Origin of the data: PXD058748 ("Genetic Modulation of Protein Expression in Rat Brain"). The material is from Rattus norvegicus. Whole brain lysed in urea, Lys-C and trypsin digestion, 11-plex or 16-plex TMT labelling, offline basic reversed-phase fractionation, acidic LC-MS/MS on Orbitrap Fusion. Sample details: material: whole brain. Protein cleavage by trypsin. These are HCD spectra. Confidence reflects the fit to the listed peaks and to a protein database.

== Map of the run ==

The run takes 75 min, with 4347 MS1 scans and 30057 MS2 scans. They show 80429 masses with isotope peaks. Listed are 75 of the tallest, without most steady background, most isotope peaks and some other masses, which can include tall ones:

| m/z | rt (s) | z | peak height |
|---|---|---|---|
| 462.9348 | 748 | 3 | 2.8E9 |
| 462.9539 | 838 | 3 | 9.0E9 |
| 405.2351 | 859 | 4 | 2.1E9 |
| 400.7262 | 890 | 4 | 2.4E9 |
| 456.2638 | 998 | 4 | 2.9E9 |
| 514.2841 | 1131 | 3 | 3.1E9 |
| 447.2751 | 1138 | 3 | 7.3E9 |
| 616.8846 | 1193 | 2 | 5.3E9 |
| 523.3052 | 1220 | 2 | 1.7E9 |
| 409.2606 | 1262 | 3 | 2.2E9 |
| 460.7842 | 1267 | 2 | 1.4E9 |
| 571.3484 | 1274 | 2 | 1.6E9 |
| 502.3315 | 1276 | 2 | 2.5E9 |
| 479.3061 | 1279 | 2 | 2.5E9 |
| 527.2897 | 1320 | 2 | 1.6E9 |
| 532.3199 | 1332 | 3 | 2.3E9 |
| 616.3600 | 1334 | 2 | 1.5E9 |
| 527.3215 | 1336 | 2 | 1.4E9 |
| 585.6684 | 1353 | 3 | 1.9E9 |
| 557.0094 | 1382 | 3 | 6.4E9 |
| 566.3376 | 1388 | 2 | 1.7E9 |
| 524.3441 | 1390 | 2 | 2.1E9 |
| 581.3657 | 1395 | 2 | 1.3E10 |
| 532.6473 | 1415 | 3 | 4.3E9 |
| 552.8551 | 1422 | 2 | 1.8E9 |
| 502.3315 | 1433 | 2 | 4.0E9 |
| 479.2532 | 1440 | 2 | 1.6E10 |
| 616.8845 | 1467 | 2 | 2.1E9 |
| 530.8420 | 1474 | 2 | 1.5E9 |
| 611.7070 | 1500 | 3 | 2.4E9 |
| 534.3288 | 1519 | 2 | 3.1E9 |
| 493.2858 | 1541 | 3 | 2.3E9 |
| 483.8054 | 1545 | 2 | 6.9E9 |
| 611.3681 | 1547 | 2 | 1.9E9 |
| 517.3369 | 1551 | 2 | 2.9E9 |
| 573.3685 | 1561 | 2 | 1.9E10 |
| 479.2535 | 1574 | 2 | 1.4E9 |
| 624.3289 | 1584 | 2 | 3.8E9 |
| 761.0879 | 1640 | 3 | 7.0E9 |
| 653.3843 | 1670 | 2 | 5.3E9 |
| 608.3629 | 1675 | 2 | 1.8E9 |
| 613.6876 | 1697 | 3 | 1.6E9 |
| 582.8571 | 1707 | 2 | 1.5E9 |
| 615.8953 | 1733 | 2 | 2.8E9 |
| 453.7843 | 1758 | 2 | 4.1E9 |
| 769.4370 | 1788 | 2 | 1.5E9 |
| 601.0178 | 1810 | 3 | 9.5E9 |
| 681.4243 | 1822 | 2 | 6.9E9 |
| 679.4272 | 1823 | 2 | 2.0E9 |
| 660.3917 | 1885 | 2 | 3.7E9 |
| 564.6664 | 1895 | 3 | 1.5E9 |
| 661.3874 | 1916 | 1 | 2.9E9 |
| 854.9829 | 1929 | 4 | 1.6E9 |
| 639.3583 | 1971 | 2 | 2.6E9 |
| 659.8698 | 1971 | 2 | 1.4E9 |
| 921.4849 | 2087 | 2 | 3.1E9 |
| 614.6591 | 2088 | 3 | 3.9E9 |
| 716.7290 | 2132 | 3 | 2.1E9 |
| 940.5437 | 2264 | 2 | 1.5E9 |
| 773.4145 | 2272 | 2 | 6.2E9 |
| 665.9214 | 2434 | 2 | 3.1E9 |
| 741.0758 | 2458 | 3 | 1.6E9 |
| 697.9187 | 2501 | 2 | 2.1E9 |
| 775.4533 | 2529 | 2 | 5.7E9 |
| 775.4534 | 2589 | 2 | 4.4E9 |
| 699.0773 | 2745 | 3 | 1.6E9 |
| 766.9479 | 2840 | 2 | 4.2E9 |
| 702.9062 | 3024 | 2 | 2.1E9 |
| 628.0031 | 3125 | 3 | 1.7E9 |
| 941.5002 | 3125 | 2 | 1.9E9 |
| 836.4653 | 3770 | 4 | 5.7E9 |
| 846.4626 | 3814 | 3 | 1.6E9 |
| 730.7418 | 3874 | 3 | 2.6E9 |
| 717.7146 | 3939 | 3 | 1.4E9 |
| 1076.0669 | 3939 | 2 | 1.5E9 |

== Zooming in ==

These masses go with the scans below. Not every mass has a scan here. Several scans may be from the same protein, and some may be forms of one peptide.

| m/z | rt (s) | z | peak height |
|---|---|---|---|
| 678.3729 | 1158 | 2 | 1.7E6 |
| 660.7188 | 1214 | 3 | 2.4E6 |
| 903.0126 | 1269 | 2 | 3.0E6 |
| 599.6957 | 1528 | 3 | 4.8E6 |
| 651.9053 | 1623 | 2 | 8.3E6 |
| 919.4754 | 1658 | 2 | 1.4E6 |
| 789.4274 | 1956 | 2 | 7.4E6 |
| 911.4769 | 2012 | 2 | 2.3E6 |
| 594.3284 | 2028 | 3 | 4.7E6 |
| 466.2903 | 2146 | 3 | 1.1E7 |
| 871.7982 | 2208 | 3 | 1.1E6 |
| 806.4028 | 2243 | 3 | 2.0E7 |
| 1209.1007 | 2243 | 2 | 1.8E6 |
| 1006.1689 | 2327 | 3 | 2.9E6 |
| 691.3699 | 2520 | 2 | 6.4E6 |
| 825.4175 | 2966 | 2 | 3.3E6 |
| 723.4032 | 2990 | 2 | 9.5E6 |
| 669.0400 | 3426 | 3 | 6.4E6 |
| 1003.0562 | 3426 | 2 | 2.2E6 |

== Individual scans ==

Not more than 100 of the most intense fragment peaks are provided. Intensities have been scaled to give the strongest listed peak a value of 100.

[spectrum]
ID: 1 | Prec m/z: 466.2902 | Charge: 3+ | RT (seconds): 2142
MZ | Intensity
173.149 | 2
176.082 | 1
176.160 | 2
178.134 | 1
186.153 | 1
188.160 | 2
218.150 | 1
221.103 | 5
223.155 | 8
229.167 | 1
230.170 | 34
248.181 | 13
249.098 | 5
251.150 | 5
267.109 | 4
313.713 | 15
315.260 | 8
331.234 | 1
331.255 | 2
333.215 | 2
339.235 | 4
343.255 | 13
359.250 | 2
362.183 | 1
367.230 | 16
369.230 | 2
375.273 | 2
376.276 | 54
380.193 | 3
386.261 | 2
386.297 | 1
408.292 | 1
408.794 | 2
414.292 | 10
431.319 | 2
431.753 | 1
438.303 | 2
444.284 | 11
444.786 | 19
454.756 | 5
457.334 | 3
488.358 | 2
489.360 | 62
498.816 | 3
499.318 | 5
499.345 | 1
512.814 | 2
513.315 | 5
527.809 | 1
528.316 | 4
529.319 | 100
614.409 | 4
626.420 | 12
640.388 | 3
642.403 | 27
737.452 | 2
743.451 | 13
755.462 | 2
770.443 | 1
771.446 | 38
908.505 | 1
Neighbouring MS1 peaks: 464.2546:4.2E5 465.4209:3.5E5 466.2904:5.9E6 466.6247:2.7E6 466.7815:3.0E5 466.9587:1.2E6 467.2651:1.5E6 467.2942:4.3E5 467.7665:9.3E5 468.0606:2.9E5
ID: [+229.1629]-IADLEHLK[+229.1629] - 0.99
Source protein: Golgin B1 (Golgb1, G3V6A8)
Ion assignments:
376.28 → y1 +K[+229.1629]
489.36 → y2 +L
626.42 → y3 +H
313.71 → y3++
755.46 → y4 +E
527.81 → y7++ +ADL
343.26 → b1 +[+229.1629]-I
414.29 → b2 +A
529.32 → b3 +D
642.40 → b4 +L
771.45 → b5 +E
908.51 → b6 +H
454.76 → b6++
359.25 → y1-NH3
737.45 → y4-H2O
369.23 → y4-H2O++
315.26 → a1
386.30 → a2
614.41 → a4
743.45 → a5
223.16 → internal-HL-CO
249.10 → internal-EH-H2O
251.15 → internal-HL
267.11 → internal-EH
362.18 → internal-LEH-H2O
380.19 → internal-LEH
230.17 → whole tag

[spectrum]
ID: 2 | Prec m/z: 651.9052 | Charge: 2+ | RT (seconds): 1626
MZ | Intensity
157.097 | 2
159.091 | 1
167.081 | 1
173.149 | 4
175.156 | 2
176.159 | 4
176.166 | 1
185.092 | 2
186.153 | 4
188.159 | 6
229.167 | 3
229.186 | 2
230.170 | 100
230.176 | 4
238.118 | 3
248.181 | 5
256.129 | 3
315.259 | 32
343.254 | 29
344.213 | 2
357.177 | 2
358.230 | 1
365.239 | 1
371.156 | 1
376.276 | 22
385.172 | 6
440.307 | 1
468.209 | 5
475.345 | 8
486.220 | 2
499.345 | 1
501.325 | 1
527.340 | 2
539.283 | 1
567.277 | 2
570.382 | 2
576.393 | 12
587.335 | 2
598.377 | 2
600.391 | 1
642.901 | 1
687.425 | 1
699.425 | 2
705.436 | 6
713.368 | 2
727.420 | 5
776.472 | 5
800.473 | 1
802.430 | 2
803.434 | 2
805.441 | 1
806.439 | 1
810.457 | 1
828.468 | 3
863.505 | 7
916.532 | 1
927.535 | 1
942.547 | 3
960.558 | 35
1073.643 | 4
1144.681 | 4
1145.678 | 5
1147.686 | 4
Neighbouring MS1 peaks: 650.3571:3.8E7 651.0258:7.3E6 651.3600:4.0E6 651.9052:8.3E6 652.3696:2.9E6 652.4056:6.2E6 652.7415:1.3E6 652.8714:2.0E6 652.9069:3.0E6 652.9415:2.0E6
ID: [+229.1629]-LPSAETVK[+229.1629] - 0.99
Source protein: Transmembrane protein 94 (Tmem94, A0A8I6AA40)
Ion assignments:
376.28 → y1 +K[+229.1629]
475.35 → y2 +V
576.39 → y3 +T
705.44 → y4 +E
776.47 → y5 +A
863.51 → y6 +S
960.56 → y7 +P
343.25 → b1 +[+229.1629]-L
440.31 → b2 +P
527.34 → b3 +S
598.38 → b4 +A
727.42 → b5 +E
828.47 → b6 +T
927.54 → b7 +V
687.43 → y4-H2O
344.21 → y4-H2O++
942.55 → y7-H2O
810.46 → b6-H2O
315.26 → a1
499.35 → a3
570.38 → a4
699.43 → a5
800.47 → a6
642.90 → parent-H2O++
157.10 → internal-PS-CO
167.08 → internal-PS-H2O
185.09 → internal-PS
238.12 → internal-PSA-H2O
256.13 → internal-PSA
385.17 → internal-PSAE
486.22 → internal-PSAET
230.17 → whole tag

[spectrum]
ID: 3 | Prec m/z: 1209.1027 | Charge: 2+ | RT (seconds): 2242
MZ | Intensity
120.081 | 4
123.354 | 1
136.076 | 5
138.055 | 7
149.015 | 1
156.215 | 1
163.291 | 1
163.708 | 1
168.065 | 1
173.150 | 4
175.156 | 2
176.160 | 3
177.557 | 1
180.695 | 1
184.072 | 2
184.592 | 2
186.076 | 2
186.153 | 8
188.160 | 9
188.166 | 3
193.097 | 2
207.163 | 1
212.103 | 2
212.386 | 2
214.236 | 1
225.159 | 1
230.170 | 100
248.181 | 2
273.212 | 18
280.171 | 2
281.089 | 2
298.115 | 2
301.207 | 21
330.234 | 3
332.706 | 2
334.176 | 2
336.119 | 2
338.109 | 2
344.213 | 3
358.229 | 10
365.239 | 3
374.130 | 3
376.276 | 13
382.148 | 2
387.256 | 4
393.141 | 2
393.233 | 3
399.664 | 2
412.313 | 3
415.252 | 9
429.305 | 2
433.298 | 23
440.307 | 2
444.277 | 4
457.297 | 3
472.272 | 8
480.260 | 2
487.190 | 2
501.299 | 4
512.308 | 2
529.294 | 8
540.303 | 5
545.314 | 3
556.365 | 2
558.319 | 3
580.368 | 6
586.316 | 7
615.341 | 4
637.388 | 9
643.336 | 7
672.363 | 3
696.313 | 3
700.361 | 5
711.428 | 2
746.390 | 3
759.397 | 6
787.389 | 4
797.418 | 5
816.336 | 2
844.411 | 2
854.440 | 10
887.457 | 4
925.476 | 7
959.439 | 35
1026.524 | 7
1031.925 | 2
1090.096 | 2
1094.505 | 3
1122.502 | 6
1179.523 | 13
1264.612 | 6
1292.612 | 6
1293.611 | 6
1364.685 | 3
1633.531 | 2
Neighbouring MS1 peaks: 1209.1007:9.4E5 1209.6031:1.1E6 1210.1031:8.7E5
ID: [+229.1629]-AGGGGGGGSGDYGLVTAGC[+57.0215]GFGK[+229.1629] - 0.99
Source protein: Protein phosphatase (Pptc7, A6J1A7)
Ion assignments:
376.28 → y1 +K[+229.1629]
433.30 → y2 +G
580.37 → y3 +F
637.39 → y4 +G
797.42 → y5 +C[+57.0215]
854.44 → y6 +G
925.48 → y7 +A
1026.52 → y8 +T
301.21 → b1 +[+229.1629]-A
358.23 → b2 +G
415.25 → b3 +G
472.27 → b4 +G
529.29 → b5 +G
586.32 → b6 +G
643.34 → b7 +G
700.36 → b8 +G
787.39 → b9 +S
844.41 → b10 +G
959.44 → b11 +D
1122.50 → b12 +Y
1179.52 → b13 +G
1292.61 → b14 +L
273.21 → a1
330.23 → a2
387.26 → a3
444.28 → a4
501.30 → a5
558.32 → a6
615.34 → a7
672.36 → a8
759.40 → a9
1094.51 → a12
1264.61 → a14
334.18 → internal-YGL
336.12 → internal-GDY
393.14 → internal-GDYG
120.08 → immonium F
136.08 → immonium Y
230.17 → whole tag
1293.61 → b14 13C

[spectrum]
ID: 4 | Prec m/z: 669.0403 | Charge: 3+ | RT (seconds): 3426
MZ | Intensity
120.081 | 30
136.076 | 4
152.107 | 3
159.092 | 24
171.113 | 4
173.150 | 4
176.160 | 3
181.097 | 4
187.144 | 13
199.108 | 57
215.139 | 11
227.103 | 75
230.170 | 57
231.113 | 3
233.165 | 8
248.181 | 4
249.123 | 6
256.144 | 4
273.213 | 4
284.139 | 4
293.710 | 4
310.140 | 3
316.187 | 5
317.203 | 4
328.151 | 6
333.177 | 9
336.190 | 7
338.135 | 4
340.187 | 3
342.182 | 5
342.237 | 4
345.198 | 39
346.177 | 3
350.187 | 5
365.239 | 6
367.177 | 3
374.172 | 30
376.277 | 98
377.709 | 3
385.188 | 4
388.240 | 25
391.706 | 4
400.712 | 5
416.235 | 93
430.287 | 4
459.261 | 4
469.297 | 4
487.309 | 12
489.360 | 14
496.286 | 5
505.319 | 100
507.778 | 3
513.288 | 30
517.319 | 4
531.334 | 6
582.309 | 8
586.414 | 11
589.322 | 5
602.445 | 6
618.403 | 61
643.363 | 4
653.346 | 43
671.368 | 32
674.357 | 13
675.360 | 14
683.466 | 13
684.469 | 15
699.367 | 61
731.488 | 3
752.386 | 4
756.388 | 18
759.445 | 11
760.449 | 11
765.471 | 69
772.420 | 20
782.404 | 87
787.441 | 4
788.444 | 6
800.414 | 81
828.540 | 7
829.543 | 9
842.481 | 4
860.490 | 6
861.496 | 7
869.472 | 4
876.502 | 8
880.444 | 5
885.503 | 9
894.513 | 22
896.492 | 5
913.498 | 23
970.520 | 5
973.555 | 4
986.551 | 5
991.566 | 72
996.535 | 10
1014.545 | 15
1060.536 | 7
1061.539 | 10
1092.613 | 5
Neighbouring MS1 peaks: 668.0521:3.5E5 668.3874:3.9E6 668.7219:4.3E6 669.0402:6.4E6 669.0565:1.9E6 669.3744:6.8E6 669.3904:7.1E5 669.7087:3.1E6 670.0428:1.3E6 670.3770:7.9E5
ID: [+229.1629]-DAPWTLTPEFLEK[+229.1629] - 0.99
Source protein: Choline-phosphate cytidylyltransferase B (Pcyt1b, Q9QZC4)
Ion assignments:
376.28 → y1 +K[+229.1629]
505.32 → y2 +E
618.40 → y3 +L
765.47 → y4 +F
894.51 → y5 +E
991.57 → y6 +P
496.29 → y6++
1092.61 → y7 +T
345.20 → b1 +[+229.1629]-D
416.24 → b2 +A
513.29 → b3 +P
699.37 → b4 +W
800.41 → b5 +T
913.50 → b6 +L
1014.55 → b7 +T
487.31 → y2-H2O
876.50 → y5-H2O
973.56 → y6-H2O
782.40 → b5-H2O
996.54 → b7-H2O
317.20 → a1
388.24 → a2
671.37 → a4
772.42 → a5
885.50 → a6
986.55 → a7
171.11 → internal-TP-CO
181.10 → internal-TP-H2O
187.14 → internal-TL-CO
199.11 → internal-TP
215.14 → internal-TL
227.10 → internal-PE
256.14 → internal-PW-CO
284.14 → internal-PW
310.14 → internal-TPE-H2O
316.19 → internal-TLT
328.15 → internal-TPE
367.18 → internal-PWT-H2O
374.17 → internal-PEF
385.19 → internal-PWT
120.08 → immonium F
159.09 → immonium W
230.17 → whole tag

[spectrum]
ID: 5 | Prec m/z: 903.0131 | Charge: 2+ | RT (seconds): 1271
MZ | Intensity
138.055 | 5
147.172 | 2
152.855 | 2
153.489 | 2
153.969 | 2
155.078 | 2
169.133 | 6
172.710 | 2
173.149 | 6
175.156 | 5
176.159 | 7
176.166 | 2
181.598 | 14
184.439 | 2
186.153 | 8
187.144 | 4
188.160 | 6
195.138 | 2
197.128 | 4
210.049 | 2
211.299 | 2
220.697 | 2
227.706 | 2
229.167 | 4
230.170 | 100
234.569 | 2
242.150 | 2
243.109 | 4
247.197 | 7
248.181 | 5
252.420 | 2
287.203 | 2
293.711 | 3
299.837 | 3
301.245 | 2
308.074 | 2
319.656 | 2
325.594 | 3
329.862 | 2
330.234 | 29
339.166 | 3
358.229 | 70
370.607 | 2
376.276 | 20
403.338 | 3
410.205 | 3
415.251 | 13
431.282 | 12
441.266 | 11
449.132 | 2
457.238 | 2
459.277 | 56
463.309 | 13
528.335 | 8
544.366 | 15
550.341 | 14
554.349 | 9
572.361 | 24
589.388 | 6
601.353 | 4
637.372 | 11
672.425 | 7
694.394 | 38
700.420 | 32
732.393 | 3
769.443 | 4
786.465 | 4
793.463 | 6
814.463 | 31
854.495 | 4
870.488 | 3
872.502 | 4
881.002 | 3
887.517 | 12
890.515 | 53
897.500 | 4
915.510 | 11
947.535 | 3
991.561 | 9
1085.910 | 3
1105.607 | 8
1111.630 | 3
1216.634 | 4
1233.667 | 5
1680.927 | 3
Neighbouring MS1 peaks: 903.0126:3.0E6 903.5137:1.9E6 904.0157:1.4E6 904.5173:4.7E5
ID: [+229.1629]-QTLQNTPVGSSSK[+229.1629] - 0.99
Source protein: Protein transport protein sec16 (Sec16a, A0A8I5ZTA3)
Ion assignments:
376.28 → y1 +K[+229.1629]
463.31 → y2 +S
550.34 → y3 +S
637.37 → y4 +S
694.39 → y5 +G
793.46 → y6 +V
890.52 → y7 +P
991.56 → y8 +T
1105.61 → y9 +N
1233.67 → y10 +Q
358.23 → b1 +[+229.1629]-Q
459.28 → b2 +T
572.36 → b3 +L
700.42 → b4 +Q
814.46 → b5 +N
915.51 → b6 +T
1111.63 → b8 +PV
872.50 → y7-H2O
1216.63 → y10-NH3
441.27 → b2-H2O
554.35 → b3-H2O
897.50 → b6-H2O
330.23 → a1
431.28 → a2
544.37 → a3
672.43 → a4
786.47 → a5
887.52 → a6
169.13 → internal-PV-CO
197.13 → internal-PV
242.15 → internal-LQ
243.11 → internal-QN
457.24 → internal-TLQN
230.17 → whole tag

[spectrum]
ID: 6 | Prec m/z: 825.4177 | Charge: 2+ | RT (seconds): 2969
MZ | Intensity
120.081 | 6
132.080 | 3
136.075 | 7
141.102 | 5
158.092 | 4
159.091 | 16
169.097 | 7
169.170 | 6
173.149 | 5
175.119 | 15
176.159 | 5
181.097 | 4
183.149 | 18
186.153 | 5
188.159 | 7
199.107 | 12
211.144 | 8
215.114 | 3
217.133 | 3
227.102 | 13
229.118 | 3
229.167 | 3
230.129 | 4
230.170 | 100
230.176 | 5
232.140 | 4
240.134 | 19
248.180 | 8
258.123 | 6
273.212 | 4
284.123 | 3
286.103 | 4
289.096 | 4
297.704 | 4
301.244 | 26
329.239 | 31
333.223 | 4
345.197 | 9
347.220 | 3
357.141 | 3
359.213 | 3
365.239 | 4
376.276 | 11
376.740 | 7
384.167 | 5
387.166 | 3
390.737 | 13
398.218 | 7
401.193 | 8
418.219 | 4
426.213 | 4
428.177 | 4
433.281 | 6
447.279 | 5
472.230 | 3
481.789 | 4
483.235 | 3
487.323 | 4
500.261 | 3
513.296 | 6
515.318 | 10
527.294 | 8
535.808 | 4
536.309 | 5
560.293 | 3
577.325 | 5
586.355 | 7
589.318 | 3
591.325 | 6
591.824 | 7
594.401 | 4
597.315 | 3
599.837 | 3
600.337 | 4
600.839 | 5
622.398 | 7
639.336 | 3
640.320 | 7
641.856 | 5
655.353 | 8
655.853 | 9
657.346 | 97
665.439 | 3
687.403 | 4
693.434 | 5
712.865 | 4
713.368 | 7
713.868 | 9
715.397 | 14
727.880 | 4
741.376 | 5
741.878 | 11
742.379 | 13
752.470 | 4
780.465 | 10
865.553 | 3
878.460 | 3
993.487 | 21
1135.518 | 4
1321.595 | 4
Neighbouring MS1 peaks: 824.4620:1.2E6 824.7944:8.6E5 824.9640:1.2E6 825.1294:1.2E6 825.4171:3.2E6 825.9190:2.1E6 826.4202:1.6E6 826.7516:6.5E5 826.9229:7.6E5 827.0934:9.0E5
ID: [+229.1629]-VWAEYDPAAWGR - 0.99
Source protein: Voltage-dependent P/Q-type calcium channel subunit alpha (Cacna1a, A0A0G2JXK1)
Ion assignments:
175.12 → y1 +R
232.14 → y2 +G
418.22 → y3 +W
560.29 → y5 +AA
657.35 → y6 +P
1135.52 → y10
1321.60 → y11 +W
329.24 → b1 +[+229.1629]-V
515.32 → b2 +W
586.36 → b3 +A
715.40 → b4 +E
878.46 → b5 +Y
993.49 → b6 +D
158.09 → y1-NH3
215.11 → y2-NH3
401.19 → y3-NH3
472.23 → y4-NH3
640.32 → y6-NH3
301.24 → a1
487.32 → a2
687.40 → a4
240.13 → internal-PAA
284.12 → internal-DPA
387.17 → internal-WAE
426.21 → internal-PAAW
483.24 → internal-PAAWG
136.08 → immonium Y
159.09 → immonium W
230.17 → whole tag

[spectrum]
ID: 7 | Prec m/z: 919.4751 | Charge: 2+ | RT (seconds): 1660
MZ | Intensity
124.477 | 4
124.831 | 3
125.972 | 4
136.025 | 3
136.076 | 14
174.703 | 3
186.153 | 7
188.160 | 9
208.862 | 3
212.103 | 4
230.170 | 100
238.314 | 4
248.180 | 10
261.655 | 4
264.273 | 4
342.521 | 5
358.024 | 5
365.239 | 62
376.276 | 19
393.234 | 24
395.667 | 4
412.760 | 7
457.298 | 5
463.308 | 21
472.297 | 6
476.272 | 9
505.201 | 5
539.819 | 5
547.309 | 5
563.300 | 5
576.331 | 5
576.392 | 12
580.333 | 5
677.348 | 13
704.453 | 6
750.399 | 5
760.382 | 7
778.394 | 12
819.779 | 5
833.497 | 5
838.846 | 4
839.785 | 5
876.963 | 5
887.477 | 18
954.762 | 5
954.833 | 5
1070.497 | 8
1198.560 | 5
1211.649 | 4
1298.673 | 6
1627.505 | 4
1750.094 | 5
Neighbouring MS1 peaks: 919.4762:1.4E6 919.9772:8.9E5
ID: [+229.1629]-YM[+15.9949]SNTYEQLSK[+229.1629] - 0.99
Source protein: Ubiquitin carboxyl-terminal hydrolase 4 (Usp4, B2GUZ1)
Ion assignments:
376.28 → y1 +K[+229.1629]
463.31 → y2 +S
576.39 → y3 +L
704.45 → y4 +Q
833.50 → y5 +E
1211.65 → y8 +NTY
1298.67 → y9 +S
393.23 → b1 +[+229.1629]-Y
476.27 → b2-CH4SO
563.30 → b3-CH4SO
677.35 → b4-CH4SO
778.39 → b5-CH4SO
1070.50 → b7-CH4SO
1198.56 → b8-CH4SO
365.24 → a1
887.48 → parent-CH4SO++
136.08 → immonium Y
230.17 → whole tag

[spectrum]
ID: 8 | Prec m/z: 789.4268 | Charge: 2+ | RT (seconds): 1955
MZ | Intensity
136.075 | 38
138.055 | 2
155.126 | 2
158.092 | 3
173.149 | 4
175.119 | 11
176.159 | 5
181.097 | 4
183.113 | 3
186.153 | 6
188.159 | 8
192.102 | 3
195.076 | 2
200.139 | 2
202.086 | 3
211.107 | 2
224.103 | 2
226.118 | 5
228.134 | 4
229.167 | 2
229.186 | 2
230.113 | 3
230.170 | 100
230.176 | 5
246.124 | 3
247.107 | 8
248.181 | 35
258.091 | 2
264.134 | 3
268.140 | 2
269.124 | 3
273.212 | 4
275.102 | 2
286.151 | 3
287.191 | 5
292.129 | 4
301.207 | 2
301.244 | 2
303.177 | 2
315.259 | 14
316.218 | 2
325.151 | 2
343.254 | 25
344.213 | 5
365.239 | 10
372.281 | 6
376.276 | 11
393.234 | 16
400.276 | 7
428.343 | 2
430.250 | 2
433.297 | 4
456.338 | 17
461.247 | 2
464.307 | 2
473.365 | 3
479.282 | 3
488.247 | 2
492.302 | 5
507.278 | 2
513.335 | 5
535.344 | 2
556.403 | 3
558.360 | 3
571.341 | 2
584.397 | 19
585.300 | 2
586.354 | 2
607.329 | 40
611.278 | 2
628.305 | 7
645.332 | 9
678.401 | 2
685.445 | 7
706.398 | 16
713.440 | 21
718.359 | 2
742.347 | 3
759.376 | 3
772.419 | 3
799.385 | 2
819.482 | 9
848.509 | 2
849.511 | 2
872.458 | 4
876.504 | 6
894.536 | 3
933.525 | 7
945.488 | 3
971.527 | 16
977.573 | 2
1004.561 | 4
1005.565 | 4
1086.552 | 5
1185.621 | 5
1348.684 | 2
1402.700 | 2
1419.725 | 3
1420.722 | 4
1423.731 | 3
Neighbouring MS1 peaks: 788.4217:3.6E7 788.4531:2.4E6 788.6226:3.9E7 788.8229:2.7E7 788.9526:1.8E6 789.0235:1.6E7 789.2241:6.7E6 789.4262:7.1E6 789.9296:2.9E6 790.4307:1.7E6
ID: [+229.1629]-YVDVLNPSGTQR - 0.99
Source protein: Protein transport protein sec16 (Sec16a, A0A8I5ZTA3)
Ion assignments:
175.12 → y1 +R
303.18 → y2 +Q
461.25 → y4 +GT
645.33 → y6 +PS
759.38 → y7 +N
872.46 → y8 +L
971.53 → y9 +V
1086.55 → y10 +D
1185.62 → y11 +V
393.23 → b1 +[+229.1629]-Y
492.30 → b2 +V
607.33 → b3 +D
706.40 → b4 +V
819.48 → b5 +L
933.53 → b6 +N
158.09 → y1-NH3
286.15 → y2-NH3
628.31 → y6-NH3
742.35 → y7-NH3
365.24 → a1
464.31 → a2
678.40 → a4
136.08 → immonium Y
230.17 → whole tag

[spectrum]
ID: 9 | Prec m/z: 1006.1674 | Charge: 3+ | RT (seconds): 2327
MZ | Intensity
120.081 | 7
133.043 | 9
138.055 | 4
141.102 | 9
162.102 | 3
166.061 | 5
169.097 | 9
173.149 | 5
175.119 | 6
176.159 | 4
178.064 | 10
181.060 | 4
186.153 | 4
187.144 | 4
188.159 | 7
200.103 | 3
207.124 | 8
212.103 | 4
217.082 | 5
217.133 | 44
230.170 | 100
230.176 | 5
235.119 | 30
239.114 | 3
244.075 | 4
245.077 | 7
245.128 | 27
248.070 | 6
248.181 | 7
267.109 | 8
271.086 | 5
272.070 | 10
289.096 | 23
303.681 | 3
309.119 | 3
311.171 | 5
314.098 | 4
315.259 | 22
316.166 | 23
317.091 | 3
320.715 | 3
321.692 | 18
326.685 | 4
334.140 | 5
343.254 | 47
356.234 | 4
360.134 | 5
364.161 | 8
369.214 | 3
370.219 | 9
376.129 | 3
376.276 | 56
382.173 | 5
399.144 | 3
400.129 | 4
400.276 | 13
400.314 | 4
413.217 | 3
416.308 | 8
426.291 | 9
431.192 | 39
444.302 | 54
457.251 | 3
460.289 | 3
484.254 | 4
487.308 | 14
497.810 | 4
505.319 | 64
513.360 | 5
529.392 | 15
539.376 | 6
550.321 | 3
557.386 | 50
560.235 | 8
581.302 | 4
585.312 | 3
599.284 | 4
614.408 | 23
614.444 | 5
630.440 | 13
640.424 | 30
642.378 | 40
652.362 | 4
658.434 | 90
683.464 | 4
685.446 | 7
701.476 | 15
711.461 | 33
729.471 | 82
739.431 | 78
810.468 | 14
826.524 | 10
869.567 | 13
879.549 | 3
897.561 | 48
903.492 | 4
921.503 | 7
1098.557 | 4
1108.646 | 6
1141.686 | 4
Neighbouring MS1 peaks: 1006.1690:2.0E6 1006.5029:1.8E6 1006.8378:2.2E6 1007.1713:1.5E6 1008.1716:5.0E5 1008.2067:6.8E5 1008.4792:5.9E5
ID: [+229.1629]-LTLTAPAPFADESSC[+57.0215]QC[+57.0215]QAPHEK[+229.1629] - 0.99
Source protein: Choline-phosphate cytidylyltransferase B (Pcyt1b, Q9QZC4)
Ion assignments:
376.28 → y1 +K[+229.1629]
505.32 → y2 +E
642.38 → y3 +H
321.69 → y3++
739.43 → y4 +P
370.22 → y4++
810.47 → y5 +A
1098.56 → y7 +C[+57.0215]Q
343.25 → b1 +[+229.1629]-L
444.30 → b2 +T
557.39 → b3 +L
658.43 → b4 +T
729.47 → b5 +A
826.52 → b6 +P
897.56 → b7 +A
1141.69 → b9 +PF
487.31 → y2-H2O
921.50 → y6-NH3
426.29 → b2-H2O
539.38 → b3-H2O
640.42 → b4-H2O
711.46 → b5-H2O
879.55 → b7-H2O
315.26 → a1
416.31 → a2
529.39 → a3
630.44 → a4
701.48 → a5
869.57 → a7
141.10 → internal-AP-CO
169.10 → internal-AP
200.10 → internal-QA
207.12 → internal-PH-CO
217.08 → internal-ES
217.13 → internal-PF-CO
235.12 → internal-PH
239.11 → internal-HE-CO
245.08 → internal-DE
245.13 → internal-PF
248.07 → internal-SC[+57.0215]
267.11 → internal-HE
289.10 → internal-C[+57.0215]Q
316.17 → internal-APF
334.14 → internal-FAD
360.13 → internal-C[+57.0215]QA
364.16 → internal-PHE
376.13 → internal-SC[+57.0215]Q
413.22 → internal-PAPF
431.19 → internal-PFAD
484.25 → internal-PAPFA
560.24 → internal-PFADE
599.28 → internal-PAPFAD
120.08 → immonium F
133.04 → immonium C(cam)
230.17 → whole tag

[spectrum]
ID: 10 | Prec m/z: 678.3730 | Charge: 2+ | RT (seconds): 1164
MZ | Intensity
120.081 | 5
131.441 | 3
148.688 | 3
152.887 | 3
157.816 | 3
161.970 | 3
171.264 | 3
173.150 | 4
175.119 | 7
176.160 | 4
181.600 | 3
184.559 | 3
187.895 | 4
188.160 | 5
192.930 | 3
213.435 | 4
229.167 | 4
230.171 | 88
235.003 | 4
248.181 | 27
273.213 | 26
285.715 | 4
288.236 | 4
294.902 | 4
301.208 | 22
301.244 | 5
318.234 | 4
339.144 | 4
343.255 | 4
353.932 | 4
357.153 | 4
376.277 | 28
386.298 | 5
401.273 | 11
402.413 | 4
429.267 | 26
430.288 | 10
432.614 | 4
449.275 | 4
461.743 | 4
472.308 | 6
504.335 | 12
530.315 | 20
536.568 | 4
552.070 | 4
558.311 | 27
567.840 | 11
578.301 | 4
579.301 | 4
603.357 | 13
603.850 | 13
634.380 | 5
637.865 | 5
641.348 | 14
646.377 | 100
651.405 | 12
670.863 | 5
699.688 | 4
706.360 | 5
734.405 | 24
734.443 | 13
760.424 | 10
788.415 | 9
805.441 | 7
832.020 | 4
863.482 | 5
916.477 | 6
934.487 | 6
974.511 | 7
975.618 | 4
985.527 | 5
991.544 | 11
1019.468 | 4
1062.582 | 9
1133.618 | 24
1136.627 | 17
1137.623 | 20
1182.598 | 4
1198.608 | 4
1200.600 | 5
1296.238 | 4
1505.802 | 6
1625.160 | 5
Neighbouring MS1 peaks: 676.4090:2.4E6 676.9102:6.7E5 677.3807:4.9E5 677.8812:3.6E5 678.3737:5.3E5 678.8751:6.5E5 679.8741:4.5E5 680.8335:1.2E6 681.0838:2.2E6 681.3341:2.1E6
ID: [+229.1629]-AQEM[+15.9949]FQK[+229.1629] - 0.98
Source protein: Voltage-dependent P/Q-type calcium channel subunit alpha (Cacna1a, A0A0G2JXK1)
Ion assignments:
376.28 → y1 +K[+229.1629]
504.34 → y2 +Q
651.41 → y3 +F
301.21 → b1 +[+229.1629]-A
429.27 → b2 +Q
558.31 → b3 +E
634.38 → y3-NH3
734.44 → y4-CH4SO
863.48 → y5-CH4SO
991.54 → y6-CH4SO
641.35 → b4-CH4SO
788.42 → b5-CH4SO
916.48 → b6-CH4SO
273.21 → a1
401.27 → a2
530.32 → a3
646.38 → parent-CH4SO++
120.08 → immonium F
230.17 → whole tag

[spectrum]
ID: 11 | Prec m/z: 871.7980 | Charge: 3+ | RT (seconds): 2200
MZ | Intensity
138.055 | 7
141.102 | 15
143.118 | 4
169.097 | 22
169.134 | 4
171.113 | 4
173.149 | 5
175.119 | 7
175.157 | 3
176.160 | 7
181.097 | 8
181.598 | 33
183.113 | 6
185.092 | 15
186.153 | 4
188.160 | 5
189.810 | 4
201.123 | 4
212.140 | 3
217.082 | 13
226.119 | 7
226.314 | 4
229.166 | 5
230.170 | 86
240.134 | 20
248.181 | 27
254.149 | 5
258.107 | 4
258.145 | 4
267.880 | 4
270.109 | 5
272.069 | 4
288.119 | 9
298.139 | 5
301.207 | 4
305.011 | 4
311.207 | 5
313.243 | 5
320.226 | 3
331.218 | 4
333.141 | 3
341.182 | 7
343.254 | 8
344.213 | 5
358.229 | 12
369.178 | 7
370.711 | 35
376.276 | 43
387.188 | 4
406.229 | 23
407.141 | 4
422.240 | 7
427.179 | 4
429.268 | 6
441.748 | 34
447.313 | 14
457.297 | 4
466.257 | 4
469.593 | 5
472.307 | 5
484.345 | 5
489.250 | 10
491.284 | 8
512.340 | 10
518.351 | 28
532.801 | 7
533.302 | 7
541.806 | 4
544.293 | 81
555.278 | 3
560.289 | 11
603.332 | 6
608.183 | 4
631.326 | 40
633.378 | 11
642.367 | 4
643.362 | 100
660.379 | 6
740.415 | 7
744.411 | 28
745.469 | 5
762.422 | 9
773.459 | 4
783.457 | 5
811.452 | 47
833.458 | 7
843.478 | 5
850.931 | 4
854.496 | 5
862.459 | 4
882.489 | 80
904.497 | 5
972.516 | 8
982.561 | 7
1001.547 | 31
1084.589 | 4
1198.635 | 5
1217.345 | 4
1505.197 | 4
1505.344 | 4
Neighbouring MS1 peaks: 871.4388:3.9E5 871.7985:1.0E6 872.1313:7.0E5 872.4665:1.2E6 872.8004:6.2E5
ID: [+229.1629]-QADVPAAVTDAAATTPAAEDAAK[+229.1629] - 0.99
Source protein: Neuromodulin (Gap43, P07936)
Ion assignments:
376.28 → y1 +K[+229.1629]
447.31 → y2 +A
518.35 → y3 +A
633.38 → y4 +D
762.42 → y5 +E
833.46 → y6 +A
904.50 → y7 +A
1001.55 → y8 +P
358.23 → b1 +[+229.1629]-Q
429.27 → b2 +A
544.29 → b3 +D
643.36 → b4 +V
740.42 → b5 +P
811.45 → b6 +A
882.49 → b7 +A
744.41 → y5-H2O
1084.59 → y9-H2O
783.46 → a6
854.50 → a7
141.10 → internal-PA-CO
143.12 → internal-AV-CO
169.10 → internal-PA
171.11 → internal-AV
183.11 → internal-VT-H2O
201.12 → internal-VT
217.08 → internal-TD
240.13 → internal-PAA
258.11 → internal-DAA
270.11 → internal-TDA-H2O
288.12 → internal-TDA
341.18 → internal-TPAA
369.18 → internal-PAAE
387.19 → internal-AVTD
555.28 → internal-PAAVTD
230.17 → whole tag

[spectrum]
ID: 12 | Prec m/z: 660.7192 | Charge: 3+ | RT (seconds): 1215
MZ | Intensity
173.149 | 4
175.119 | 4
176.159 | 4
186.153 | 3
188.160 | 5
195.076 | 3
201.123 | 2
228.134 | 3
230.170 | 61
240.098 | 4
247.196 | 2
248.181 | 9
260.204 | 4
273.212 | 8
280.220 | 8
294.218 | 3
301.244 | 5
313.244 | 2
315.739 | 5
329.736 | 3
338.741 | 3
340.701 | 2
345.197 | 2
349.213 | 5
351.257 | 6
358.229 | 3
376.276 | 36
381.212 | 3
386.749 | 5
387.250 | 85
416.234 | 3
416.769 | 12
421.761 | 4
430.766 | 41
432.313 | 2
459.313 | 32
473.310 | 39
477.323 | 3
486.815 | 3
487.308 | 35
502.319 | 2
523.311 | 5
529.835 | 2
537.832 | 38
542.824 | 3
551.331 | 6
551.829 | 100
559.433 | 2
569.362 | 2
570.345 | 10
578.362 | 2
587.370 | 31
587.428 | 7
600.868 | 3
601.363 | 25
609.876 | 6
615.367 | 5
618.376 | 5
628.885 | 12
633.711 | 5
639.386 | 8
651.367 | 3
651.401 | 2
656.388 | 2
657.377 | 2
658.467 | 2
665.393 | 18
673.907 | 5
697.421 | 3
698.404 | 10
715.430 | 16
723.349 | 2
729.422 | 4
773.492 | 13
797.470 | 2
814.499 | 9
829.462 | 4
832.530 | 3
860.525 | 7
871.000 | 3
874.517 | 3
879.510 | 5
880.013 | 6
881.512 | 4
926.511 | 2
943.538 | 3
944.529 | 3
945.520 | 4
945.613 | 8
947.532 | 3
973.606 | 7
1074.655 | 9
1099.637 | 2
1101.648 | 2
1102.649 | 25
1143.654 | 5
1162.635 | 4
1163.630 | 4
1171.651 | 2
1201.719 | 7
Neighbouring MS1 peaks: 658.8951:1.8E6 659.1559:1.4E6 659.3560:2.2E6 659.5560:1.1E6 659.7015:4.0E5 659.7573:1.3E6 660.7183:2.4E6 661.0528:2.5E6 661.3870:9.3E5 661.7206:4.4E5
ID: [+229.1629]-K[+229.1629]ADSLEVQQM[+15.9949]K[+229.1629] - 0.99
Source protein: Merlin (Nf2, Q63648)
Ion assignments:
376.28 → y1 +K[+229.1629]
523.31 → y2 +M[+15.9949]
651.37 → y3 +Q
587.43 → b1 +[+229.1629]-K[+229.1629]
294.22 → b1++
658.47 → b2 +A
329.74 → b2++
773.49 → b3 +D
387.25 → b3++
860.53 → b4 +S
430.77 → b4++
973.61 → b5 +L
487.31 → b5++
1102.65 → b6 +E
551.83 → b6++
1201.72 → b7 +V
601.36 → b7++
665.39 → b8++ +Q
729.42 → b9++ +Q
459.31 → y2-CH4SO
587.37 → y3-CH4SO
715.43 → y4-CH4SO
814.50 → y5-CH4SO
943.54 → y6-CH4SO
1143.65 → y8-CH4SO
421.76 → b4-H2O++
542.82 → b6-H2O++
656.39 → b8-H2O++
559.43 → a1
832.53 → a4
945.61 → a5
1074.66 → a6
639.39 → parent-CH4SO+++
201.12 → internal-SL
228.13 → internal-VQ
230.17 → whole tag

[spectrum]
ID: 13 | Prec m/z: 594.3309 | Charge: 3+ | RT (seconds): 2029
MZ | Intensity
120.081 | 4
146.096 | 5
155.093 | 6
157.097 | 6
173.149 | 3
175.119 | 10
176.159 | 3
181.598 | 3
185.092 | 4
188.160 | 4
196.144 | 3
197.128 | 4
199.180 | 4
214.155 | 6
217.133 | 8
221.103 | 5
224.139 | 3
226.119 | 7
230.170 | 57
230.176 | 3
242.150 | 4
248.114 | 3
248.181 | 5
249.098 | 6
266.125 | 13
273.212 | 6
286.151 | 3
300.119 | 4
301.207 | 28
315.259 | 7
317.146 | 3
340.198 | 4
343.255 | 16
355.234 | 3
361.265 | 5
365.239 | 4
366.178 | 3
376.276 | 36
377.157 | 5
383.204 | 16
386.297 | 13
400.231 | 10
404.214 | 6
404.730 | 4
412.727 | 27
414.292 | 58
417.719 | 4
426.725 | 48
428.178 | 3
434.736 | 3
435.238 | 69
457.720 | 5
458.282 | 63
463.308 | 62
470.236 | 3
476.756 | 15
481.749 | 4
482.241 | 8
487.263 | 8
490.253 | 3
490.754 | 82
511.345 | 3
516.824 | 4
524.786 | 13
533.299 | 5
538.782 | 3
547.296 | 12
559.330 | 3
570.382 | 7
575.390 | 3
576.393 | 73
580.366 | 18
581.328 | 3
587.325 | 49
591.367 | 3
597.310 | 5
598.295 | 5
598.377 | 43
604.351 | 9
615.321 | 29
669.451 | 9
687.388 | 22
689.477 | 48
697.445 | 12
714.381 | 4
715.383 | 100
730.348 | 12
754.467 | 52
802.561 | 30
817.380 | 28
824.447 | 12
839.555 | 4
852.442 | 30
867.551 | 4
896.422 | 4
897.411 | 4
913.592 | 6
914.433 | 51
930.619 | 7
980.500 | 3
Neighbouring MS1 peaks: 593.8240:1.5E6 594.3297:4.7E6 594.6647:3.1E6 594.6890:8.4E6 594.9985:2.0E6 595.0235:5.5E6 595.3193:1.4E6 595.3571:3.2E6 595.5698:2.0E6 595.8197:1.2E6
ID: [+229.1629]-ALPSVGLPSDQSPQR - 0.99
Source protein: Anion exchange protein 3 (Slc4a3, P23348)
Ion assignments:
175.12 → y1 +R
400.23 → y3 +PQ
487.26 → y4 +S
615.32 → y5 +Q
730.35 → y6 +D
817.38 → y7 +S
914.43 → y8 +P
457.72 → y8++
301.21 → b1 +[+229.1629]-A
414.29 → b2 +L
511.35 → b3 +P
598.38 → b4 +S
697.45 → b5 +V
754.47 → b6 +G
867.55 → b7 +L
286.15 → y2-NH3
383.20 → y3-NH3
470.24 → y4-NH3
597.31 → y5-H2O
598.30 → y5-NH3
896.42 → y8-H2O
897.41 → y8-NH3
580.37 → b4-H2O
273.21 → a1
386.30 → a2
570.38 → a4
669.45 → a5
839.56 → a7
300.12 → internal-PSD
428.18 → internal-PSDQ
230.17 → whole tag

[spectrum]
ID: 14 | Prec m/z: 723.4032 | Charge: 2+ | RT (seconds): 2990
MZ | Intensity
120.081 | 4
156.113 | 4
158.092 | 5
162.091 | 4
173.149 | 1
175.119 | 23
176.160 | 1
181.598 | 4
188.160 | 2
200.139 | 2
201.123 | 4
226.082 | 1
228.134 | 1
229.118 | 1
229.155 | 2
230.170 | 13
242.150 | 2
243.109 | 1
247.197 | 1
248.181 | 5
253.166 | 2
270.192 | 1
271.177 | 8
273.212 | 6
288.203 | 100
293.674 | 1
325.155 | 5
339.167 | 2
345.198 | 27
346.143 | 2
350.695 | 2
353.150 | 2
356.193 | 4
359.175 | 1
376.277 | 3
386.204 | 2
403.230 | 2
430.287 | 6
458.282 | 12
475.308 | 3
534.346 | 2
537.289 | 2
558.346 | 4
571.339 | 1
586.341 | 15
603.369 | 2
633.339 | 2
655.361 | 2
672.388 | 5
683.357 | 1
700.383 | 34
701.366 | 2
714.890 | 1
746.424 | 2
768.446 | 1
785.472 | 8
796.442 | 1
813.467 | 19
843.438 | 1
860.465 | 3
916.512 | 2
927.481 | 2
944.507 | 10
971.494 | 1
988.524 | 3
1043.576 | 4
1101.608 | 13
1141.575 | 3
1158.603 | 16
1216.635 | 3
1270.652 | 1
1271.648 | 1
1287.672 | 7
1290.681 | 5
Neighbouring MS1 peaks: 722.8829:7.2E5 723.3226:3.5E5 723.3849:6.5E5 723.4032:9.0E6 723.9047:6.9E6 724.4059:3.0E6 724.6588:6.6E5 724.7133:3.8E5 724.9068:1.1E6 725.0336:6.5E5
ID: [+229.1629]-DLQNLMVDLR - 0.99
Source protein: Mitochondrial potassium channel (Ccdc51, Q5PPN7)
Ion assignments:
175.12 → y1 +R
288.20 → y2 +L
403.23 → y3 +D
633.34 → y5 +MV
746.42 → y6 +L
860.47 → y7 +N
988.52 → y8 +Q
1101.61 → y9 +L
345.20 → b1 +[+229.1629]-D
458.28 → b2 +L
586.34 → b3 +Q
700.38 → b4 +N
813.47 → b5 +L
944.51 → b6 +M
1043.58 → b7 +V
1158.60 → b8 +D
158.09 → y1-NH3
270.19 → y2-H2O
271.18 → y2-NH3
386.20 → y3-NH3
843.44 → y7-NH3
971.49 → y8-NH3
683.36 → b4-NH3
796.44 → b5-NH3
927.48 → b6-NH3
1141.58 → b8-NH3
430.29 → a2
558.35 → a3
672.39 → a4
785.47 → a5
916.51 → a6
714.89 → parent-NH3++
200.14 → internal-NL-CO
201.12 → internal-DL-CO
228.13 → internal-NL
229.12 → internal-DL
242.15 → internal-LQ
243.11 → internal-QN
346.14 → internal-MVD
356.19 → internal-LQN
359.18 → internal-NLM
230.17 → whole tag

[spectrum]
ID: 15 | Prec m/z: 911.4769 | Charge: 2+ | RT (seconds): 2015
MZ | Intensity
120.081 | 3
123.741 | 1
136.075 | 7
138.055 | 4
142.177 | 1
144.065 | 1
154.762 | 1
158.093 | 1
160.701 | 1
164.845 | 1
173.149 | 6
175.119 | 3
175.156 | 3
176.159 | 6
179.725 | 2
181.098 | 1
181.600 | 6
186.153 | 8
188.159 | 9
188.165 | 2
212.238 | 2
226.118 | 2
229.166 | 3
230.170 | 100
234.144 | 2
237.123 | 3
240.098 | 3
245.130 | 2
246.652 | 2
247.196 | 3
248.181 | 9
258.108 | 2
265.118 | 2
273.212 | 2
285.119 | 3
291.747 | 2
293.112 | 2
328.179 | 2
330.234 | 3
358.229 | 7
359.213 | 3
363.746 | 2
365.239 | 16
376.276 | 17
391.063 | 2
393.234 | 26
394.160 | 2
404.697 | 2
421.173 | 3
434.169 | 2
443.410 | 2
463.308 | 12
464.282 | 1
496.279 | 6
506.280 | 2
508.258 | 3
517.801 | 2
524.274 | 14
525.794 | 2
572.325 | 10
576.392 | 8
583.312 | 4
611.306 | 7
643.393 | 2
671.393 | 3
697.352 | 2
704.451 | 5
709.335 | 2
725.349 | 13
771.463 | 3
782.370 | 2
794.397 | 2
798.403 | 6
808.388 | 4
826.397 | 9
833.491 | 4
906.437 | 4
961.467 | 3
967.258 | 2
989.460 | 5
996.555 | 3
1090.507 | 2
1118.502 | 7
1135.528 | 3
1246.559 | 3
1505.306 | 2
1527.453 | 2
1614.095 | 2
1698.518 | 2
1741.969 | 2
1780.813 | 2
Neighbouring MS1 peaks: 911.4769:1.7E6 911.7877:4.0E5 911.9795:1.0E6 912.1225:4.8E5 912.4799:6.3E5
Relative to scan 7, the neutral mass is about 16.00 Da lighter. The peaks in common include that scan's b1, y1, y2, y3, y4 and y5.
ID: [+229.1629]-YMSNTYEQLSK[+229.1629] - 0.99
Source protein: Ubiquitin carboxyl-terminal hydrolase 4 (Usp4, B2GUZ1)
Ion assignments:
376.28 → y1 +K[+229.1629]
463.31 → y2 +S
576.39 → y3 +L
704.45 → y4 +Q
833.49 → y5 +E
996.56 → y6 +Y
393.23 → b1 +[+229.1629]-Y
524.27 → b2 +M
611.31 → b3 +S
725.35 → b4 +N
826.40 → b5 +T
989.46 → b6 +Y
1118.50 → b7 +E
1246.56 → b8 +Q
808.39 → b5-H2O
365.24 → a1
496.28 → a2
583.31 → a3
697.35 → a4
798.40 → a5
961.47 → a6
1090.51 → a7
394.16 → internal-TYE
421.17 → internal-YEQ
434.17 → internal-MSNT
136.08 → immonium Y
230.17 → whole tag

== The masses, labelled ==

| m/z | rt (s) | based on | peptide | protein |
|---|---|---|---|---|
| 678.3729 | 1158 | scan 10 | [+229.1629]-AQEM[+15.9949]FQK[+229.1629] | Cacna1a |
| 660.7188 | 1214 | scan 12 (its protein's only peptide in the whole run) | [+229.1629]-K[+229.1629]ADSLEVQQM[+15.9949]K[+229.1629] | Nf2 (rests on one peptide) |
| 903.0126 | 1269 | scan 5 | [+229.1629]-QTLQNTPVGSSSK[+229.1629] | Sec16a |
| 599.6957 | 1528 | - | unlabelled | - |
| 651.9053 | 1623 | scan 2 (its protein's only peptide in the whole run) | [+229.1629]-LPSAETVK[+229.1629] | Tmem94 (rests on one peptide) |
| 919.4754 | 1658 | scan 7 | [+229.1629]-YM[+15.9949]SNTYEQLSK[+229.1629] | Usp4 |
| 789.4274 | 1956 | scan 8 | [+229.1629]-YVDVLNPSGTQR | Sec16a |
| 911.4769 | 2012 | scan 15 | [+229.1629]-YMSNTYEQLSK[+229.1629] | Usp4 |
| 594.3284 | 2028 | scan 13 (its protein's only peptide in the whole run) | [+229.1629]-ALPSVGLPSDQSPQR | Slc4a3 (rests on one peptide) |
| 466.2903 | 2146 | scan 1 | [+229.1629]-IADLEHLK[+229.1629] | Golgb1 |
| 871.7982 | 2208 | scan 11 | [+229.1629]-QADVPAAVTDAAATTPAAEDAAK[+229.1629] | Gap43 |
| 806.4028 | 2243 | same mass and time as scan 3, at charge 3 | [+229.1629]-AGGGGGGGSGDYGLVTAGC[+57.0215]GFGK[+229.1629] | Pptc7 |
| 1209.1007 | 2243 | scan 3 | [+229.1629]-AGGGGGGGSGDYGLVTAGC[+57.0215]GFGK[+229.1629] | Pptc7 |
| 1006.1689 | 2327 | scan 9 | [+229.1629]-LTLTAPAPFADESSC[+57.0215]QC[+57.0215]QAPHEK[+229.1629] | Pcyt1b |
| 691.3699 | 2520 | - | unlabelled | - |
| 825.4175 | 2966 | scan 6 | [+229.1629]-VWAEYDPAAWGR | Cacna1a |
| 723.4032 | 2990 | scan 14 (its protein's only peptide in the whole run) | [+229.1629]-DLQNLMVDLR | Ccdc51 (rests on one peptide) |
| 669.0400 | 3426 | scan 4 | [+229.1629]-DAPWTLTPEFLEK[+229.1629] | Pcyt1b |
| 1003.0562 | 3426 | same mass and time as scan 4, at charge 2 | [+229.1629]-DAPWTLTPEFLEK[+229.1629] | Pcyt1b |

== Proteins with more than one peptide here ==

- Scans 4 and 9: 2 peptides of Choline-phosphate cytidylyltransferase B (Pcyt1b, Q9QZC4). These scans cover residues 39-61 and 148-160 of its 369 residues.
- Scans 5 and 8: 2 peptides of Protein transport protein sec16 (Sec16a, A0A8I5ZTA3). These scans cover residues 60-72 and 2201-2212 of its 2366 residues.
- Scans 6 and 10: 2 peptides of Voltage-dependent P/Q-type calcium channel subunit alpha (Cacna1a, A0A0G2JXK1). These scans cover residues 1876-1887 and 2077-2083 of its 2458 residues.